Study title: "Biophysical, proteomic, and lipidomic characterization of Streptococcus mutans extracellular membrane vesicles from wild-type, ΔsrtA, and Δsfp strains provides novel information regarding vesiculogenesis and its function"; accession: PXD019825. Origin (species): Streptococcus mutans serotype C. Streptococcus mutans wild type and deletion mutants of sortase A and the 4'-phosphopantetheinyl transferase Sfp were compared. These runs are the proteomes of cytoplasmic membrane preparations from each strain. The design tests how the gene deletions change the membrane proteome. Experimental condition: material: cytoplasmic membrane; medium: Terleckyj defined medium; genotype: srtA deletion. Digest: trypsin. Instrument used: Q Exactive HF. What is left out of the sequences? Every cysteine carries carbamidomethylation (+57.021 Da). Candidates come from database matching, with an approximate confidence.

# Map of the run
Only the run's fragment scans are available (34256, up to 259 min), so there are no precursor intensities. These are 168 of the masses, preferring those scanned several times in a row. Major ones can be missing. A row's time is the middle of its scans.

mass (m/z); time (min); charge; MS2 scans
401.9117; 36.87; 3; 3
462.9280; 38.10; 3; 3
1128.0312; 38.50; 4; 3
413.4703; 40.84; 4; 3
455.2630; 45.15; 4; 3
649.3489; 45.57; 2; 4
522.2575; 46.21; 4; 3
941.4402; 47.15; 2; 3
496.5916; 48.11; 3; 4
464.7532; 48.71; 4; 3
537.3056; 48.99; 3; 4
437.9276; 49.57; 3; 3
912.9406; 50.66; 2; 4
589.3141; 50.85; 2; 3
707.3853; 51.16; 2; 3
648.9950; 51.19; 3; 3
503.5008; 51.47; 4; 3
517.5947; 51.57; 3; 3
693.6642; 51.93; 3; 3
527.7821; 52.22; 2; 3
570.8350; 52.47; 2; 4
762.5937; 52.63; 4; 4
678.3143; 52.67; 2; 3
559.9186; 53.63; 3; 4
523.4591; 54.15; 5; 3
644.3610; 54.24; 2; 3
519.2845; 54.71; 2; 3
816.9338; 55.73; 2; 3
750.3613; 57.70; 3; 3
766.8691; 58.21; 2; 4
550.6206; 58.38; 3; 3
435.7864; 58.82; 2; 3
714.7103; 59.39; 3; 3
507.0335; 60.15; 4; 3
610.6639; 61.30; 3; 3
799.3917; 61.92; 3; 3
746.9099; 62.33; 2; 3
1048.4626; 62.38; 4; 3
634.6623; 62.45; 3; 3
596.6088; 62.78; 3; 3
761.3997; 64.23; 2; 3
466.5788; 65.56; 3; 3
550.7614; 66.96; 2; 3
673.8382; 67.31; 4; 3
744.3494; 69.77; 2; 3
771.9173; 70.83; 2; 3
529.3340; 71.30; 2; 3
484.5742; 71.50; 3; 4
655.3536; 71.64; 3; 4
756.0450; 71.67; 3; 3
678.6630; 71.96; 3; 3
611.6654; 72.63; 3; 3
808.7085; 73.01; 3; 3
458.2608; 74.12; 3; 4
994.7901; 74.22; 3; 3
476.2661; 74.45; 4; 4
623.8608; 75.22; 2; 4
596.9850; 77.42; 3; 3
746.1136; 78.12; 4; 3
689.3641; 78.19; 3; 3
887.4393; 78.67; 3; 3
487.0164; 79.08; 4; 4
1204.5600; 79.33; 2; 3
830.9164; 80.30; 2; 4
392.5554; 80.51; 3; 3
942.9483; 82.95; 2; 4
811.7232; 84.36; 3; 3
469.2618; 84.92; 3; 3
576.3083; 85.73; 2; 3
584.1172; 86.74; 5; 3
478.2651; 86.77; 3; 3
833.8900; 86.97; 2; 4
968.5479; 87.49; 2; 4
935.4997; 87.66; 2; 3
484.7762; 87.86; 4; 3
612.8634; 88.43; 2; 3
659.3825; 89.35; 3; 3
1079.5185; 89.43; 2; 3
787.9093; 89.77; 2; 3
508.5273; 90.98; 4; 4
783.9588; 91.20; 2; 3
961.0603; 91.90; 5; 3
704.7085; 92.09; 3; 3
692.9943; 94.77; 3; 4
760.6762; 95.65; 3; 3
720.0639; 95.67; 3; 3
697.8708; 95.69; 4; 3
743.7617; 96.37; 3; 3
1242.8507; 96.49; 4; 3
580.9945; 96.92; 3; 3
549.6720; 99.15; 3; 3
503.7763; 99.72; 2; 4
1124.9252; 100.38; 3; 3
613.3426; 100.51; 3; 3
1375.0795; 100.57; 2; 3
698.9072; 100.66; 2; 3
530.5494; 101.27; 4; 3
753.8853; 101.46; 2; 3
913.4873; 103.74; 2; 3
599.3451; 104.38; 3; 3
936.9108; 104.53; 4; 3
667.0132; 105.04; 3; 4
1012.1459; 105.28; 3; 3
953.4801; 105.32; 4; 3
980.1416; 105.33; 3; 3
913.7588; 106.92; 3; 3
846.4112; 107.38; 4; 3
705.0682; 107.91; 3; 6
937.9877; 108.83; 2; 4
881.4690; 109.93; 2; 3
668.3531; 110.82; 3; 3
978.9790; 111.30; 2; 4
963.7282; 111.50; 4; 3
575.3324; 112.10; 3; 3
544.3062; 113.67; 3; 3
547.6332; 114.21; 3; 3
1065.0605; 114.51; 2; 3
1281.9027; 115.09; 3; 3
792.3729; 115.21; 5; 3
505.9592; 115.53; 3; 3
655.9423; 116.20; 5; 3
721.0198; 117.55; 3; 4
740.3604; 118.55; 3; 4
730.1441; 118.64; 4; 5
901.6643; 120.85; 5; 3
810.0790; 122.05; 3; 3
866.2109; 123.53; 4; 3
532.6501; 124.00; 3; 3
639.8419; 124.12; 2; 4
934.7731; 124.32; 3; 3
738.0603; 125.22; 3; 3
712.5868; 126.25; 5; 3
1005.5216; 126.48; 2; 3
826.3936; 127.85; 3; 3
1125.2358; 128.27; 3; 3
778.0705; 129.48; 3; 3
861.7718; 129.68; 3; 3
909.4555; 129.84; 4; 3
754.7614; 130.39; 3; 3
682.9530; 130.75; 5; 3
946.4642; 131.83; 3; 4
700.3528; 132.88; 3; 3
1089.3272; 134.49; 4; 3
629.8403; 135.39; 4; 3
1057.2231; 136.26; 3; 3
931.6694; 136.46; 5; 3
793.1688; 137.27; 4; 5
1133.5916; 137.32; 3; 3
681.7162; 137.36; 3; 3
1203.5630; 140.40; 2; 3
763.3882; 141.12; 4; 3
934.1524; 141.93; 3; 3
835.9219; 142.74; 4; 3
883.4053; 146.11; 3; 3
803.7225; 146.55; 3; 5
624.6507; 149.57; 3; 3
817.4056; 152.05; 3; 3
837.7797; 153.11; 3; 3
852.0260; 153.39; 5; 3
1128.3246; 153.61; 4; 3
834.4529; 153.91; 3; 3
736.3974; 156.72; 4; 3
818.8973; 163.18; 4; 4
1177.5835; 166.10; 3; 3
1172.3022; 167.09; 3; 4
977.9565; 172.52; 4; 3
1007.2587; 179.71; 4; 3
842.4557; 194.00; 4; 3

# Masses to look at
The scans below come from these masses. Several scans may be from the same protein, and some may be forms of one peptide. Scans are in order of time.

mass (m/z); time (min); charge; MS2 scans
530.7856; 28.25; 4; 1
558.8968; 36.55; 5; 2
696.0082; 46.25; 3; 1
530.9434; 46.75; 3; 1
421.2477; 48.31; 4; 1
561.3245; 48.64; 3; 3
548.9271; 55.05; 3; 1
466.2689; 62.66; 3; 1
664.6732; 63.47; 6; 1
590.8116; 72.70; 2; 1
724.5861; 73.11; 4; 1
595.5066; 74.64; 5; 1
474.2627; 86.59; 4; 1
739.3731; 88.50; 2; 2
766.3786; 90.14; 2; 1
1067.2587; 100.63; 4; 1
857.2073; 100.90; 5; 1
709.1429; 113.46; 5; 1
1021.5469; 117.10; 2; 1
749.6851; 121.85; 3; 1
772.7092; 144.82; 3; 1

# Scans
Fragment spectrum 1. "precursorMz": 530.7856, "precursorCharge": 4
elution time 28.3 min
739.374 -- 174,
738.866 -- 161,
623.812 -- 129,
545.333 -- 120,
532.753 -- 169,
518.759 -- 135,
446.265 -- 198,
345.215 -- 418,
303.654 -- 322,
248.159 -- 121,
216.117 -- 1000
Peptide: LRGNGQGDQHVTVNVVTPTK (strong, 90%)
Protein: Chaperone protein DnaJ (dnaJ, Q8DWH2)
Peak labels: 248.159 is y2 | 345.215 is y3 | 446.265 is y4 | 545.333 is y5 | 623.812 is b12-NH3++ | 738.866 is b14++ | 739.374 is y14-NH3++

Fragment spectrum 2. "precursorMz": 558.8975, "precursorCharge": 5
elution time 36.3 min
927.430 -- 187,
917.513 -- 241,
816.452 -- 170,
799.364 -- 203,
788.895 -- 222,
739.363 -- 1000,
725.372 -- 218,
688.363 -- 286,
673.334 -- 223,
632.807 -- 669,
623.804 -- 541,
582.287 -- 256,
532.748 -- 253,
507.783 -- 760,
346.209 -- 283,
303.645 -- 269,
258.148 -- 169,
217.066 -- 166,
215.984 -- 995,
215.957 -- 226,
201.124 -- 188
Peptide: LRGN(deam)GQGDQHVTVNVVTPTKLNDAQK (moderate, 70%); LRGNGQ(deam)GDQHVTVNVVTPTKLNDAQK (very weak, 5%); something else (very weak, 25%)
The fragments leave the site open.
Protein: Chaperone protein DnaJ (dnaJ, Q8DWH2), if the peptide is right
Peak labels (top candidate): 201.124 is int(VT) | 258.148 is y2-NH3 | 346.209 is y3 | 507.783 is y9++ | 532.748 is b10++ | 582.287 is b11++ | 623.804 is b12-H2O++ | 632.807 is b12++ | 673.334 is b13-H2O++ | 688.363 is y6 | 739.363 is b14++ | 788.895 is b15++ | 799.364 is b8 | 816.452 is y7 | 917.513 is y8 | 927.430 is b9

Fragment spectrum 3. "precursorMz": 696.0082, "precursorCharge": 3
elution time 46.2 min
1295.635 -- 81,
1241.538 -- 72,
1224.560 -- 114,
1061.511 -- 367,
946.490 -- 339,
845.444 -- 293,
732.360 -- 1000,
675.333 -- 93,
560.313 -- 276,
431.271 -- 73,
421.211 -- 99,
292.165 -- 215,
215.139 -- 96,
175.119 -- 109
Peptide: YKEIQEAYDTLGDEQKR (very strong, 99%)
Protein: Chaperone protein DnaJ (dnaJ, Q8DWH2)
Peak labels: 175.119 is y1 | 215.139 is int(TL) | 292.165 is b2 | 421.211 is b3 | 431.271 is y3 | 560.313 is y4 | 675.333 is y5 | 732.360 is y6 | 845.444 is y7 | 946.490 is y8 | 1061.511 is y9

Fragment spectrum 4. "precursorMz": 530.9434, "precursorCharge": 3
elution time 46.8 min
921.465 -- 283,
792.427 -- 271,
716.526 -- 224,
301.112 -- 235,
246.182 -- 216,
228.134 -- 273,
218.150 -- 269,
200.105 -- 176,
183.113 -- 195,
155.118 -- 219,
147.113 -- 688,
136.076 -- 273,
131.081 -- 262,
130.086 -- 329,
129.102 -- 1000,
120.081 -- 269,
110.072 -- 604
Peptide: LNDAQKEALQDFAK (strong, 90%)
Protein: Chaperone protein DnaJ (dnaJ, Q8DWH2)
Peak labels: 120.081 is imm F | 129.102 is y1-H2O | 130.086 is y1-NH3 | 147.113 is y1 | 183.113 is y3++ | 200.105 is int(AQ) | 218.150 is y2 | 228.134 is b2 | 301.112 is int(NDA) | 792.427 is y7 | 921.465 is y8

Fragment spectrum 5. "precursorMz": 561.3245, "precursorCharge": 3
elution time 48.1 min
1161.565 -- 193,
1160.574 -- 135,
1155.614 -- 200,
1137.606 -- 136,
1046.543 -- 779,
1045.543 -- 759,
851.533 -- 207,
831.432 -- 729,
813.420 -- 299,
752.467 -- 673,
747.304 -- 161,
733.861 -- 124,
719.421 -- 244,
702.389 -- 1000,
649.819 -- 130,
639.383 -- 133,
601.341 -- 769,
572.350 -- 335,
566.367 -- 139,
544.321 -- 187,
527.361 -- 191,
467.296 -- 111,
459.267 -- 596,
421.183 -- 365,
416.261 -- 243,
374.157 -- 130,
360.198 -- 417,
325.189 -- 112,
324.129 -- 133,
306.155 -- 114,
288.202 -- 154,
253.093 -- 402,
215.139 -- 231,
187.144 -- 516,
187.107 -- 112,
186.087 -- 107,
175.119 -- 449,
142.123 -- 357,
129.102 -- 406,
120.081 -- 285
Peptide: VSVKIPAGVETGQQIR (very strong, 99%)
Protein: Chaperone protein DnaJ (dnaJ, Q8DWH2)
Peak labels: 175.119 is y1 | 186.087 is int(GQ) | 187.107 is b2 | 288.202 is y2 | 325.189 is int(PAGV) | 416.261 is y3 | 544.321 is y4 | 601.341 is y5 | 702.389 is y6 | 752.467 is b8 | 813.420 is y7-H2O | 831.432 is y7 | 851.533 is b9 | 1137.606 is y11-H2O | 1155.614 is y11

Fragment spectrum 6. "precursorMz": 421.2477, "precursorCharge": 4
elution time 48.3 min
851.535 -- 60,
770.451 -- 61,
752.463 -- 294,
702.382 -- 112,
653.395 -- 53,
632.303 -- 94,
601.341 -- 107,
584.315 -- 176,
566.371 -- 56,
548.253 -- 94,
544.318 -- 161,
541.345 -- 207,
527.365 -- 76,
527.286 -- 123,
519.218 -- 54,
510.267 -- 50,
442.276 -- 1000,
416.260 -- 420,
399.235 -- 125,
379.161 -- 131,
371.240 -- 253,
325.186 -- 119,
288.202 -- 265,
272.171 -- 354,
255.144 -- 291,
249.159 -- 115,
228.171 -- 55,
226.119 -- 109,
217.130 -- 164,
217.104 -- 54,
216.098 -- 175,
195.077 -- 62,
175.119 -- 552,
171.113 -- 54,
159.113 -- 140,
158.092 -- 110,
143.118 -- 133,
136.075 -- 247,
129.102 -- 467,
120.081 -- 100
Same neutral mass as scan 5, in a different charge state and at about the same time. The peaks in common include scan 5's b8, b9, y1, y2, y3, y4, y5 and y6.
Peptide: VSVKIPAGVETGQQIR (strong, 90%)
Protein: Chaperone protein DnaJ (dnaJ, Q8DWH2)
Peak labels: 158.092 is y1-NH3 | 159.113 is a2 | 175.119 is y1 | 226.119 is int(PAG) | 288.202 is y2 | 325.186 is int(PAGV) | 399.235 is y3-NH3 | 416.260 is y3 | 527.286 is y4-NH3 | 544.318 is y4 | 584.315 is y5-NH3 | 601.341 is y5 | 702.382 is y6 | 752.463 is b8 | 851.535 is b9
Likely interfering peptide: SQYIASAVAVPR (3+), giving 216.098 is b2 | 272.171 is y2 | 371.240 is y3 | 379.161 is b3 | 442.276 is y4 | 541.345 is y5 | 770.451 is y8

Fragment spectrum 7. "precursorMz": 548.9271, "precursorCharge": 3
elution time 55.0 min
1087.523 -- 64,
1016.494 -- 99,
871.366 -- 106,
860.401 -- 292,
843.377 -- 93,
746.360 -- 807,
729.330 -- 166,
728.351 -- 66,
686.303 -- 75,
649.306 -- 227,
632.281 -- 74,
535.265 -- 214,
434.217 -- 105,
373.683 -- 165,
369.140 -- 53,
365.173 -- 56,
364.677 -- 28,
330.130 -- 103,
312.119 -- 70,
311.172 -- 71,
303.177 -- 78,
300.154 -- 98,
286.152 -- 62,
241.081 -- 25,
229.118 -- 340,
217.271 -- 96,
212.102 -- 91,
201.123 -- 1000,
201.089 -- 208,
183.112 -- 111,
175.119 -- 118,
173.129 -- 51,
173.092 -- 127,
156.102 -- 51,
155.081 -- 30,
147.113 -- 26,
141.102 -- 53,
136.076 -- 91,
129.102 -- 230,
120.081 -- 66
Peptide: DLAEEAGVNPNTMQR (very strong, 99%)
Protein: GntR family transcriptional regulator (IGS65_002340, A0AAX1K3N4)
Peak labels: 175.119 is y1 | 201.123 is a2 | 212.102 is int(NP) | 229.118 is b2 | 286.152 is y2-NH3 | 300.154 is b3 | 303.177 is y2 | 311.172 is int(VNP) | 312.119 is int(AEE-H2O) | 330.130 is int(AEE) | 364.677 is y6-H2O++ | 365.173 is y6-NH3++ | 373.683 is y6++ | 434.217 is y3 | 535.265 is y4 | 632.281 is y5-NH3 | 649.306 is y5 | 686.303 is b7 | 728.351 is y6-H2O | 729.330 is y6-NH3 | 746.360 is y6 | 843.377 is y7-NH3 | 860.401 is y7 | 1016.494 is y9 | 1087.523 is y10

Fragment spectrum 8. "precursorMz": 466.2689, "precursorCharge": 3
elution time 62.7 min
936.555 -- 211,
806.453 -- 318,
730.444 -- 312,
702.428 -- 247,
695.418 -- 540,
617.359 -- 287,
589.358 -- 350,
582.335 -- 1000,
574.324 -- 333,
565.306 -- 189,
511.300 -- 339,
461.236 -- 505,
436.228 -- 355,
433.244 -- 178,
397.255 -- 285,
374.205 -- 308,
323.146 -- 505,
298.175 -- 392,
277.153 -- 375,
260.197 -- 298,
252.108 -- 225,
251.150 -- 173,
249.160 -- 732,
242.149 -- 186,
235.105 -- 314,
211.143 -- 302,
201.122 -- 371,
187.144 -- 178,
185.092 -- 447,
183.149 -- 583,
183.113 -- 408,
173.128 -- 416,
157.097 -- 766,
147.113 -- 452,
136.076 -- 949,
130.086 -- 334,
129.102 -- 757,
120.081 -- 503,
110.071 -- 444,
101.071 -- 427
Peptide: SPIYLQIANHIK (very strong, 99%)
Protein: GntR family transcriptional regulator (IGS65_002340, A0AAX1K3N4)
Peak labels: 101.071 is imm Q | 110.071 is imm H | 129.102 is y1-H2O | 130.086 is y1-NH3 | 136.076 is imm Y | 147.113 is y1 | 157.097 is a2 | 183.149 is int(PI-CO) | 185.092 is b2 | 211.143 is int(PI) | 242.149 is int(LQ) | 249.160 is int(IY-CO) | 251.150 is int(HI) | 252.108 is int(NH) | 260.197 is y2 | 277.153 is int(IY) | 298.175 is b3 | 323.146 is int(ANH) | 374.205 is int(PIY) | 397.255 is y3 | 433.244 is a4 | 436.228 is int(IANH) | 461.236 is b4 | 511.300 is y4 | 565.306 is y5-NH3 | 574.324 is b5 | 582.335 is y5 | 695.418 is y6 | 806.453 is y7-NH3 | 936.555 is y8

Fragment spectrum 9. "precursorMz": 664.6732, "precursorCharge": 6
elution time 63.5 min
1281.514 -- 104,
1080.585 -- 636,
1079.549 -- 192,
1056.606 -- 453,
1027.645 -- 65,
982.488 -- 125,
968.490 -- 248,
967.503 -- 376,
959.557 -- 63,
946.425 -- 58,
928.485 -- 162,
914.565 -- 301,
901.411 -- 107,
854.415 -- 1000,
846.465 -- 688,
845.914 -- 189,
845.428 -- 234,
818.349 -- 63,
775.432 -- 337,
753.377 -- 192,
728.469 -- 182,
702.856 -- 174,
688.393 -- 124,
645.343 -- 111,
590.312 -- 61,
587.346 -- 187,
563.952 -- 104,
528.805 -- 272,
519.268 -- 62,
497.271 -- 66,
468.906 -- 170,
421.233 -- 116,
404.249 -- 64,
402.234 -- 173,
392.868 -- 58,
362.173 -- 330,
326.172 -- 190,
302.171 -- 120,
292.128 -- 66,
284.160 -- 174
Peptide: PENERVEPKPIDIGDYQFGFHDDVKPIASTGKGPTK at M+1 (strong, 90%)
Protein: Fe-S cluster assembly protein SufB (sufB, A0AAX1K1K6)
Peak labels: 292.128 is int(YQ) | 326.172 is int(VEP) | 392.868 is b10+++ | 402.234 is y4 | 468.906 is b12+++ | 528.805 is y11++ | 563.952 is b15+++ | 587.346 is y6 | 645.343 is b11++ | 688.393 is y7 | 702.856 is b12++ | 775.432 is y8 | 845.428 is b15++ | 846.465 is y9 | 854.415 is b7 | 959.557 is y10 | 968.490 is y27+++ | 982.488 is b17-NH3++ | 1056.606 is y11 | 1079.549 is b9

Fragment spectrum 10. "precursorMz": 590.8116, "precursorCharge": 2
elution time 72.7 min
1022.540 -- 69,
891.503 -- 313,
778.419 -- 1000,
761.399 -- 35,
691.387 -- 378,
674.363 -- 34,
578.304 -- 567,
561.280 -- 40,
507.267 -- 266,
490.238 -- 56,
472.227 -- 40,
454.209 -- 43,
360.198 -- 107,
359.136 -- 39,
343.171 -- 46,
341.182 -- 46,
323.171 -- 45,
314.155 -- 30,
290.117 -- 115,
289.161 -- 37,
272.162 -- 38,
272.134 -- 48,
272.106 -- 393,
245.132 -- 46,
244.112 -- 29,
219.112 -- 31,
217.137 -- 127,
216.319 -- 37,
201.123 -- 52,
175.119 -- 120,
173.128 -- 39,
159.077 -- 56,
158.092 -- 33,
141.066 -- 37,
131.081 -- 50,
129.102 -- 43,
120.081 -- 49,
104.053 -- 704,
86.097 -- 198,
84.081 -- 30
Peptide: GTMLSIAFANR (very strong, 99%)
Protein: Fe-S cluster assembly protein SufB (sufB, A0AAX1K1K6)
Peak labels: 86.097 is imm L/I | 104.053 is imm M | 120.081 is imm F | 131.081 is a2 | 141.066 is b2-H2O | 158.092 is y1-NH3 | 159.077 is b2 | 173.128 is int(LS-CO) | 175.119 is y1 | 201.123 is int(LS) | 217.137 is int(ML-CO) | 219.112 is int(AF) | 245.132 is int(ML) | 272.106 is b3-H2O | 272.134 is y2-NH3 | 272.162 is int(SIA) | 289.161 is y2 | 290.117 is b3 | 343.171 is y3-NH3 | 360.198 is y3 | 472.227 is b5-H2O | 490.238 is b5 | 507.267 is y4 | 561.280 is y5-NH3 | 578.304 is y5 | 691.387 is y6 | 761.399 is y7-NH3 | 778.419 is y7 | 891.503 is y8 | 1022.540 is y9

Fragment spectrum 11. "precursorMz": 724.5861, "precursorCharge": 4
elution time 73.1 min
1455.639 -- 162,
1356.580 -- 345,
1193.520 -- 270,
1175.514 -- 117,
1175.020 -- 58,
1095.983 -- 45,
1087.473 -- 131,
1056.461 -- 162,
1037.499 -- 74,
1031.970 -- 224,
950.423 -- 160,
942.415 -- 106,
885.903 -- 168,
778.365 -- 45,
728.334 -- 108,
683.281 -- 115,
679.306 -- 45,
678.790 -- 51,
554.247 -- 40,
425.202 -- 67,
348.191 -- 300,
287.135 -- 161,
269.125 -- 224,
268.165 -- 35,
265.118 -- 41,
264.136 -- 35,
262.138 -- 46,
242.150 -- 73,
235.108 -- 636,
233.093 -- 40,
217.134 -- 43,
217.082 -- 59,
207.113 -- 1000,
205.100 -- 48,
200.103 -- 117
Peptide: AYLAGASAQYESEVVYHNMKEEYDK (very strong, 99%)
Protein: Fe-S cluster assembly protein SufB (sufB, A0AAX1K1K6)
Peak labels: 200.103 is int(AQ) | 207.113 is a2 | 217.082 is int(ES) | 235.108 is b2 | 242.150 is int(LAG) | 262.138 is y2 | 269.125 is int(SAQ-H2O) | 287.135 is int(SAQ) | 348.191 is b3 | 425.202 is y3 | 554.247 is y4 | 678.790 is y10++ | 683.281 is y5 | 728.334 is y11++ | 885.903 is y14++ | 942.415 is y7 | 950.423 is y15++ | 1031.970 is y16++ | 1056.461 is y8 | 1087.473 is y17-NH3++ | 1095.983 is y17++ | 1175.020 is y19++ | 1175.514 is y9-H2O | 1193.520 is y9 | 1356.580 is y10 | 1455.639 is y11

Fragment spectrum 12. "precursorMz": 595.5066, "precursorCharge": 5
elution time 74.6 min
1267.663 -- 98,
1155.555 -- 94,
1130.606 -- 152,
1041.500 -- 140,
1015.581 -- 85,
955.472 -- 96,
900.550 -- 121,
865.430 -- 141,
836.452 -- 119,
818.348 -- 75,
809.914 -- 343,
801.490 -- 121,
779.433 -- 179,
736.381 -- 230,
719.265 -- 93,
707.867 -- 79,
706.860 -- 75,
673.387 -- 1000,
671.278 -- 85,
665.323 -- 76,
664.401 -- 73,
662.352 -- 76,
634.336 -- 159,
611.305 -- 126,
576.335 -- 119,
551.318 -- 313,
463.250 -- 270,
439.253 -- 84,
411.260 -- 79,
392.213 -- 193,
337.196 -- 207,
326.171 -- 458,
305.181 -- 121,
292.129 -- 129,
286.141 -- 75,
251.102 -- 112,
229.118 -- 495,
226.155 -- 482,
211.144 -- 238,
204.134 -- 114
Peptide: VEPKPIDIGDYQFGFHDDVKPIASTGK (very strong, 99%)
Protein: Fe-S cluster assembly protein SufB (sufB, A0AAX1K1K6)
Peak labels: 204.134 is y2 | 211.144 is int(PI) | 226.155 is int(PK) | 229.118 is b2 | 286.141 is int(DIG) | 292.129 is int(YQ) | 305.181 is y3 | 326.171 is b3 | 337.196 is y7++ | 392.213 is y4 | 439.253 is int(PIDI) | 463.250 is y5 | 551.318 is b5 | 576.335 is y6 | 611.305 is int(PIDIGD) | 634.336 is y12++ | 664.401 is b6 | 673.387 is y7 | 707.867 is y13++ | 736.381 is y14++ | 779.433 is b7 | 809.914 is y15++ | 865.430 is y16-NH3++ | 900.550 is y9 | 955.472 is y17++ | 1015.581 is y10 | 1041.500 is y19++ | 1130.606 is y11 | 1155.555 is y21++ | 1267.663 is y12

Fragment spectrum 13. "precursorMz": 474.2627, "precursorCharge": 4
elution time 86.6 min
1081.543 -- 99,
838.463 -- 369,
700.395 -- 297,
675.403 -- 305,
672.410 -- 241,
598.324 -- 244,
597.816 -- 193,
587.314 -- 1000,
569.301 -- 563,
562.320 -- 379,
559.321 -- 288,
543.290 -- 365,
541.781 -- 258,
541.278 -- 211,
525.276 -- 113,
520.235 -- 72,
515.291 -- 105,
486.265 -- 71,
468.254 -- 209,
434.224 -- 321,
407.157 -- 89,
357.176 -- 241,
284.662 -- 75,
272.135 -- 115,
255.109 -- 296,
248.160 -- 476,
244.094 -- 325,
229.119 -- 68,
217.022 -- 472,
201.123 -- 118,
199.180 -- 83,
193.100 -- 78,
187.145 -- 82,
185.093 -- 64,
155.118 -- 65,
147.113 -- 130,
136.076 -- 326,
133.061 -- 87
Peptide: DRLTTILDQYIKGETK (very strong, 99%)
Protein: GntR family transcriptional regulator (IGS65_002340, A0AAX1K3N4)
Peak labels: 136.076 is imm Y | 147.113 is y1 | 201.123 is int(LD-CO) | 229.119 is int(LD) | 244.094 is int(DQ) | 248.160 is y2 | 255.109 is b2-NH3 | 272.135 is b2 | 357.176 is int(LDQ) | 407.157 is int(DQY) | 434.224 is y4 | 468.254 is b4-H2O | 486.265 is b4 | 541.278 is y9++ | 541.781 is y9++ iso1 | 559.321 is a5 | 562.320 is y5 | 569.301 is b5-H2O | 587.314 is b5 | 597.816 is y10++ | 675.403 is y6 | 700.395 is b6 | 838.463 is y7 | 1081.543 is y9

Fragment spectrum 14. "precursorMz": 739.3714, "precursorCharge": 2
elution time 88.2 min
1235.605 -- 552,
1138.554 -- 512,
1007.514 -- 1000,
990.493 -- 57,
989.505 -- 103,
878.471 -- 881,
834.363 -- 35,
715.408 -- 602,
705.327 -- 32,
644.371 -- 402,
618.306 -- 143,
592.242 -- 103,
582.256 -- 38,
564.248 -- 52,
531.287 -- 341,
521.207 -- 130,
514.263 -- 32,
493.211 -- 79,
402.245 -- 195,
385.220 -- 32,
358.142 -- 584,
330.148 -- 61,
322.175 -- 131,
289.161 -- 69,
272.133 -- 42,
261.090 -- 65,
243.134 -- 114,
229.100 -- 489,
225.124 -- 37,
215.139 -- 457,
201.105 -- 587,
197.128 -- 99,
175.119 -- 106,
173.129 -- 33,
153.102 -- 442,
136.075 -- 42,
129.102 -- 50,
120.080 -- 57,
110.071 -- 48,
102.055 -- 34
Peptide: ELPMEYAIELNR (very strong, 99%)
Protein: Fe-S cluster assembly protein SufB (sufB, A0AAX1K1K6)
Peak labels: 102.055 is a1 | 136.075 is imm Y | 175.119 is y1 | 201.105 is int(PM-CO) | 215.139 is a2 | 225.124 is b2-H2O | 229.100 is int(PM) | 243.134 is b2 | 261.090 is int(ME) | 272.133 is y2-NH3 | 289.161 is y2 | 322.175 is b3-H2O | 358.142 is int(PME) | 385.220 is y3-NH3 | 402.245 is y3 | 514.263 is y4-NH3 | 521.207 is int(PMEY) | 531.287 is y4 | 582.256 is b5-H2O | 592.242 is int(PMEYA) | 618.306 is y10++ | 644.371 is y5 | 705.327 is int(PMEYAI) | 715.408 is y6 | 834.363 is b7 | 878.471 is y7 | 989.505 is y8-H2O | 990.493 is y8-NH3 | 1007.514 is y8 | 1138.554 is y9 | 1235.605 is y10

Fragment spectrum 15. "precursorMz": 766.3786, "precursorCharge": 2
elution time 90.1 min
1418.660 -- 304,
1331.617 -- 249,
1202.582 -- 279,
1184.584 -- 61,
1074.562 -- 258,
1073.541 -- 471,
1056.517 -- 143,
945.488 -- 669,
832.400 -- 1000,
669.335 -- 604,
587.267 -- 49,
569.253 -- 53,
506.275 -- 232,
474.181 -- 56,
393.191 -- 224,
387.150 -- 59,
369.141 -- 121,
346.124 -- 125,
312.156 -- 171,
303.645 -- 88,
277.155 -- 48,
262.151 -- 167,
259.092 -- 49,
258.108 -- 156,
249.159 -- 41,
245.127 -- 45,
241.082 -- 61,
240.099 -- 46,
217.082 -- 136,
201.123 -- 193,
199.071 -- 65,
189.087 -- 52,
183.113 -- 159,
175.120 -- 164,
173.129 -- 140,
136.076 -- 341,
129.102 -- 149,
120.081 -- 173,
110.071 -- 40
Peptide: ISEEQLYYLMSR (very strong, 99%)
Protein: Fe-S cluster assembly protein SufB (sufB, A0AAX1K1K6)
Peak labels: 136.076 is imm Y | 173.129 is a2 | 175.120 is y1 | 183.113 is b2-H2O | 189.087 is int(SE-CO) | 199.071 is int(SE-H2O) | 201.123 is b2 | 217.082 is int(SE) | 240.099 is int(EQ-H2O) | 241.082 is int(EE-H2O) | 245.127 is y2-NH3 | 249.159 is int(LY-CO) | 258.108 is int(EQ) | 259.092 is int(EE) | 262.151 is y2 | 277.155 is int(LY) | 312.156 is b3-H2O | 346.124 is int(SEE) | 369.141 is int(EEQ-H2O) | 387.150 is int(EEQ) | 393.191 is y3 | 474.181 is int(SEEQ) | 506.275 is y4 | 569.253 is b5-H2O | 587.267 is b5 | 669.335 is y5 | 832.400 is y6 | 945.488 is y7 | 1056.517 is y8-NH3 | 1073.541 is y8 | 1184.584 is y9-H2O | 1202.582 is y9 | 1331.617 is y10 | 1418.660 is y11

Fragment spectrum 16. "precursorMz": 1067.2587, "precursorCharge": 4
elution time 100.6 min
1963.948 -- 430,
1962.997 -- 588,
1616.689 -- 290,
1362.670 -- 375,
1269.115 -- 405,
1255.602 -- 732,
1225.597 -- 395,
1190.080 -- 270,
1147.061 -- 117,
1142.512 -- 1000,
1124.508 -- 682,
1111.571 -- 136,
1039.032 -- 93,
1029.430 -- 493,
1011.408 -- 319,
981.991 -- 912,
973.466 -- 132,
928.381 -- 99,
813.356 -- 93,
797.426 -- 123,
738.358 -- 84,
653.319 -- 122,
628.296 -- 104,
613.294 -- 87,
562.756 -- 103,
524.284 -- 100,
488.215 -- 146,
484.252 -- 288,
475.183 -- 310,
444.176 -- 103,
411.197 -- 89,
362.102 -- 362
Peptide: SVSHIECDTIIMDDISASDTIPFNEIHNSQVALEHEAK (strong, 90%)
Protein: Fe-S cluster assembly protein SufB (sufB, A0AAX1K1K6)
Peak labels: 362.102 is int(MDD) | 411.197 is b4 | 475.183 is int(IMDD) | 484.252 is y4 | 488.215 is int(PFNE) | 524.284 is b5 | 562.756 is b10-H2O++ | 613.294 is y5 | 628.296 is b11++ | 653.319 is b6 | 738.358 is int(PFNEIH) | 797.426 is y7 | 813.356 is b7 | 928.381 is b8 | 973.466 is y17-NH3++ | 981.991 is y17++ | 1011.408 is b9-H2O | 1029.430 is b9 | 1111.571 is y10 | 1124.508 is b10-H2O | 1142.512 is b10 | 1190.080 is y21++ | 1225.597 is y11 | 1255.602 is b11 | 1269.115 is y23++ | 1362.670 is y12 | 1616.689 is b14

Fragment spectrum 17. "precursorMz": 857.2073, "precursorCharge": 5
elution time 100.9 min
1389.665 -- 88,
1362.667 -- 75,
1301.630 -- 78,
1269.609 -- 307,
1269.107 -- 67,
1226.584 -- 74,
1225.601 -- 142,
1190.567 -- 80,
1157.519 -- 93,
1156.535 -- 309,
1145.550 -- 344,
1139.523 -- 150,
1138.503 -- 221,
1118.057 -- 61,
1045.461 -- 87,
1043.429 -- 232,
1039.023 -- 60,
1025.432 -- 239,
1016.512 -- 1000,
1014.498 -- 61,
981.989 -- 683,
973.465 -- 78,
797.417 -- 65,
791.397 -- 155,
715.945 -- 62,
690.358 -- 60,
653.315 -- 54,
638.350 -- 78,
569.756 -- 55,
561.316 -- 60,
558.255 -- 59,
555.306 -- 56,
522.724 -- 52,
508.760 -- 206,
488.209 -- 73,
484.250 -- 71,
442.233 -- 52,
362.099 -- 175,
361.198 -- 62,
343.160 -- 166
Against scan 16, this peptide measures about 15.99 Da heavier. Recurring here: scan 16's b6, y4, y7, y11, y12, y17++ and y23++.
Peptide: SVSHIECDTIIM(ox)DDISASDTIPFNEIHNSQVALEHEAK (weak, 60%); something else (weak, 40%)
Protein: Fe-S cluster assembly protein SufB (sufB, A0AAX1K1K6), if the peptide is right
Peak labels: 484.250 is y4 | 488.209 is int(PFNE) | 653.315 is b6 | 797.417 is y7 | 973.465 is y17-NH3++ | 981.989 is y17++ | 1225.601 is y11 | 1269.107 is y23++ | 1362.667 is y12

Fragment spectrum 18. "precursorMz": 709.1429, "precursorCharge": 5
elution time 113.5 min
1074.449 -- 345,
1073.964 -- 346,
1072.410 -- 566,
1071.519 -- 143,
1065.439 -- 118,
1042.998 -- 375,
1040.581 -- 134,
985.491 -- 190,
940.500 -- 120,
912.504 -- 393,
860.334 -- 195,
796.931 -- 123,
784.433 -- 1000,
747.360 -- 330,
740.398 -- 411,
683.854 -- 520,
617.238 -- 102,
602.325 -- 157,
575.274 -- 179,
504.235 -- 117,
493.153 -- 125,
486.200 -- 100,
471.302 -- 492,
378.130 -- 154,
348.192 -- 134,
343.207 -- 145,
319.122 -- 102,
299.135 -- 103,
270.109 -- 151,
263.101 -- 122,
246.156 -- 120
Peptide: MPMQEWGPDLTGIDFDDIIYYQKPTDKPAR at M+1 (strong, 90%)
Protein: Fe-S cluster assembly protein SufB (sufB, A0AAX1K1K6)
Peak labels: 246.156 is y2 | 263.101 is int(DF) | 270.109 is int(GPD) | 343.207 is y3 | 378.130 is int(DFD) | 471.302 is y4 | 486.200 is int(PMQE) | 493.153 is int(DFDD) | 602.325 is y10++ | 617.238 is b5 | 683.854 is y11++ | 740.398 is y12++ | 784.433 is y7 | 796.931 is y13++ | 860.334 is b7 | 912.504 is y8 | 985.491 is y16++ | 1040.581 is y9 | 1042.998 is y17++ | 1072.410 is b9

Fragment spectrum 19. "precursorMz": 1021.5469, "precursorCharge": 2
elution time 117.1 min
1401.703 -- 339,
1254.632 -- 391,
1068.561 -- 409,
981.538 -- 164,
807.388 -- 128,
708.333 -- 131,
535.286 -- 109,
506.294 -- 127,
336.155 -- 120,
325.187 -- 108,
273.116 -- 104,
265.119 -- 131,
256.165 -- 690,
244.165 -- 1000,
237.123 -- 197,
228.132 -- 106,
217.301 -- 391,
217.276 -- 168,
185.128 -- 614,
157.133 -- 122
Peptide: LAALNSAFWSGGTFIYVPK (strong, 90%)
Protein: Fe-S cluster assembly protein SufB (sufB, A0AAX1K1K6)
Peak labels: 157.133 is a2 | 185.128 is b2 | 228.132 is int(LN) | 244.165 is y2 | 256.165 is b3 | 273.116 is int(NSA) | 506.294 is y4 | 981.538 is y9 | 1068.561 is y10 | 1254.632 is y11 | 1401.703 is y12

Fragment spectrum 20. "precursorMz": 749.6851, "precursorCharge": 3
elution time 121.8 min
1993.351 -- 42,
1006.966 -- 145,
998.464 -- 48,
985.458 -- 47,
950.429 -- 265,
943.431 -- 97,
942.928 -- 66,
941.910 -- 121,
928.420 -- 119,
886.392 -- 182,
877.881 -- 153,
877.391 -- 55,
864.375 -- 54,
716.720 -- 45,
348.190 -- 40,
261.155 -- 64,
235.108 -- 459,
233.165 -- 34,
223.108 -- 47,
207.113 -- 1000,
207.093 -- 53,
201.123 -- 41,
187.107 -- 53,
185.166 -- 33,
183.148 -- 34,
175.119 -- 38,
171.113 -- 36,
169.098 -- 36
Peptide: AYLAGASAQYESEVVYHNM(ox)K (weak, 60%); something else (weak, 40%)
Protein: Fe-S cluster assembly protein SufB (sufB, A0AAX1K1K6), if the peptide is right
Peak labels: 207.113 is a2 | 235.108 is b2 | 348.190 is b3 | 877.391 is y15-H2O++ | 877.881 is y15-NH3++ | 886.392 is y15++ | 941.910 is y17-NH3++ | 950.429 is y17++ | 998.464 is y18-NH3++ | 1006.966 is y18++

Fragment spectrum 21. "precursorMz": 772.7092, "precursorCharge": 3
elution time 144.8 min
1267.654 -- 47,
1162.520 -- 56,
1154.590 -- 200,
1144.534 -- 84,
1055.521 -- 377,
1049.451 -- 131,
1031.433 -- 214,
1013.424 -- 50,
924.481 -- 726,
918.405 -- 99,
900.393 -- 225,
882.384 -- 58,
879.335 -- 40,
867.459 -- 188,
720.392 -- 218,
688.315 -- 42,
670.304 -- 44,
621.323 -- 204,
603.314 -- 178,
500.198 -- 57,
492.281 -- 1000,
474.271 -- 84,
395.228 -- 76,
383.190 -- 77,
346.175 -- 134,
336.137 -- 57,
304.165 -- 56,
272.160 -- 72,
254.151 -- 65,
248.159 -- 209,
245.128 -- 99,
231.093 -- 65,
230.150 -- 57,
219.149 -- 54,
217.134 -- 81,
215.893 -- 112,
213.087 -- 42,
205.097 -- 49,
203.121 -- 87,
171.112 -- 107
Peptide: GLTESEATEMIVMGFVEPFTK (very strong, 99%)
Protein: Fe-S cluster assembly protein SufB (sufB, A0AAX1K1K6)
Peak labels: 171.112 is b2 | 205.097 is int(GF) | 217.134 is int(PF-CO) | 230.150 is y2-H2O | 245.128 is int(PF) | 248.159 is y2 | 254.151 is b3-H2O | 272.160 is b3 | 304.165 is int(GFV) | 336.137 is int(MGF) | 346.175 is int(PFT) | 383.190 is b4-H2O | 395.228 is y3 | 474.271 is y4-H2O | 492.281 is y4 | 603.314 is y5-H2O | 621.323 is y5 | 670.304 is b7-H2O | 688.315 is b7 | 720.392 is y6 | 867.459 is y7 | 900.393 is b9-H2O | 918.405 is b9 | 924.481 is y8 | 1031.433 is b10-H2O | 1049.451 is b10 | 1055.521 is y9 | 1154.590 is y10 | 1162.520 is b11

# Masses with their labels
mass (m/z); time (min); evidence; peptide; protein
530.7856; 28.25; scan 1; LRGNGQGDQHVTVNVVTPTK; dnaJ
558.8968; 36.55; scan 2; LRGN(deam)GQGDQHVTVNVVTPTKLNDAQK (uncertain); dnaJ, if the peptide is right
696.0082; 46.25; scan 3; YKEIQEAYDTLGDEQKR; dnaJ
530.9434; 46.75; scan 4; LNDAQKEALQDFAK; dnaJ
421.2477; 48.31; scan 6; VSVKIPAGVETGQQIR; dnaJ
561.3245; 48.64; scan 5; VSVKIPAGVETGQQIR; dnaJ
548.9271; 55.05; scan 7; DLAEEAGVNPNTMQR; GntR family transcriptional regulator (A0AAX1K3N4)
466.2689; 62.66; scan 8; SPIYLQIANHIK; GntR family transcriptional regulator (A0AAX1K3N4)
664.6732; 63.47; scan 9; PENERVEPKPIDIGDYQFGFHDDVKPIASTGKGPTK at M+1; sufB
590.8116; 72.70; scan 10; GTMLSIAFANR; sufB
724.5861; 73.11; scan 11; AYLAGASAQYESEVVYHNMKEEYDK; sufB
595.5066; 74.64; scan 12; VEPKPIDIGDYQFGFHDDVKPIASTGK; sufB
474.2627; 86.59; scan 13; DRLTTILDQYIKGETK; GntR family transcriptional regulator (A0AAX1K3N4)
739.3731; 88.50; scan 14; ELPMEYAIELNR; sufB
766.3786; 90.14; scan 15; ISEEQLYYLMSR; sufB
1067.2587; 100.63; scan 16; SVSHIECDTIIMDDISASDTIPFNEIHNSQVALEHEAK; sufB
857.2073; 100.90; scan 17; SVSHIECDTIIM(ox)DDISASDTIPFNEIHNSQVALEHEAK (uncertain); sufB, if the peptide is right
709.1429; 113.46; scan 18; MPMQEWGPDLTGIDFDDIIYYQKPTDKPAR at M+1; sufB
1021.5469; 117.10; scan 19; LAALNSAFWSGGTFIYVPK; sufB
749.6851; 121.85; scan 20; AYLAGASAQYESEVVYHNM(ox)K (uncertain); sufB, if the peptide is right
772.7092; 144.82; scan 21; GLTESEATEMIVMGFVEPFTK; sufB

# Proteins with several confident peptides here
- Scans 1, 3, 4, 5 and 6: 4 peptides of Chaperone protein DnaJ (dnaJ, Q8DWH2). These scans cover residues 46-62, 218-233 and 319-352 of its 377 residues. Scan 2 may belong here too.
- Scans 7, 8 and 13: 3 peptides of GntR family transcriptional regulator (IGS65_002340, A0AAX1K3N4). These scans cover residues 9-20, 39-53 and 108-123 of its 123 residues.
- Scans 9, 10, 11, 12, 14, 15, 16, 18, 19 and 21: 10 peptides of Fe-S cluster assembly protein SufB (sufB, A0AAX1K1K6). These scans cover residues 2-37, 67-96, 120-144, 178-196, 317-327, 375-412 and 416-460 of its 471 residues. Scans 17 and 20 may belong here too.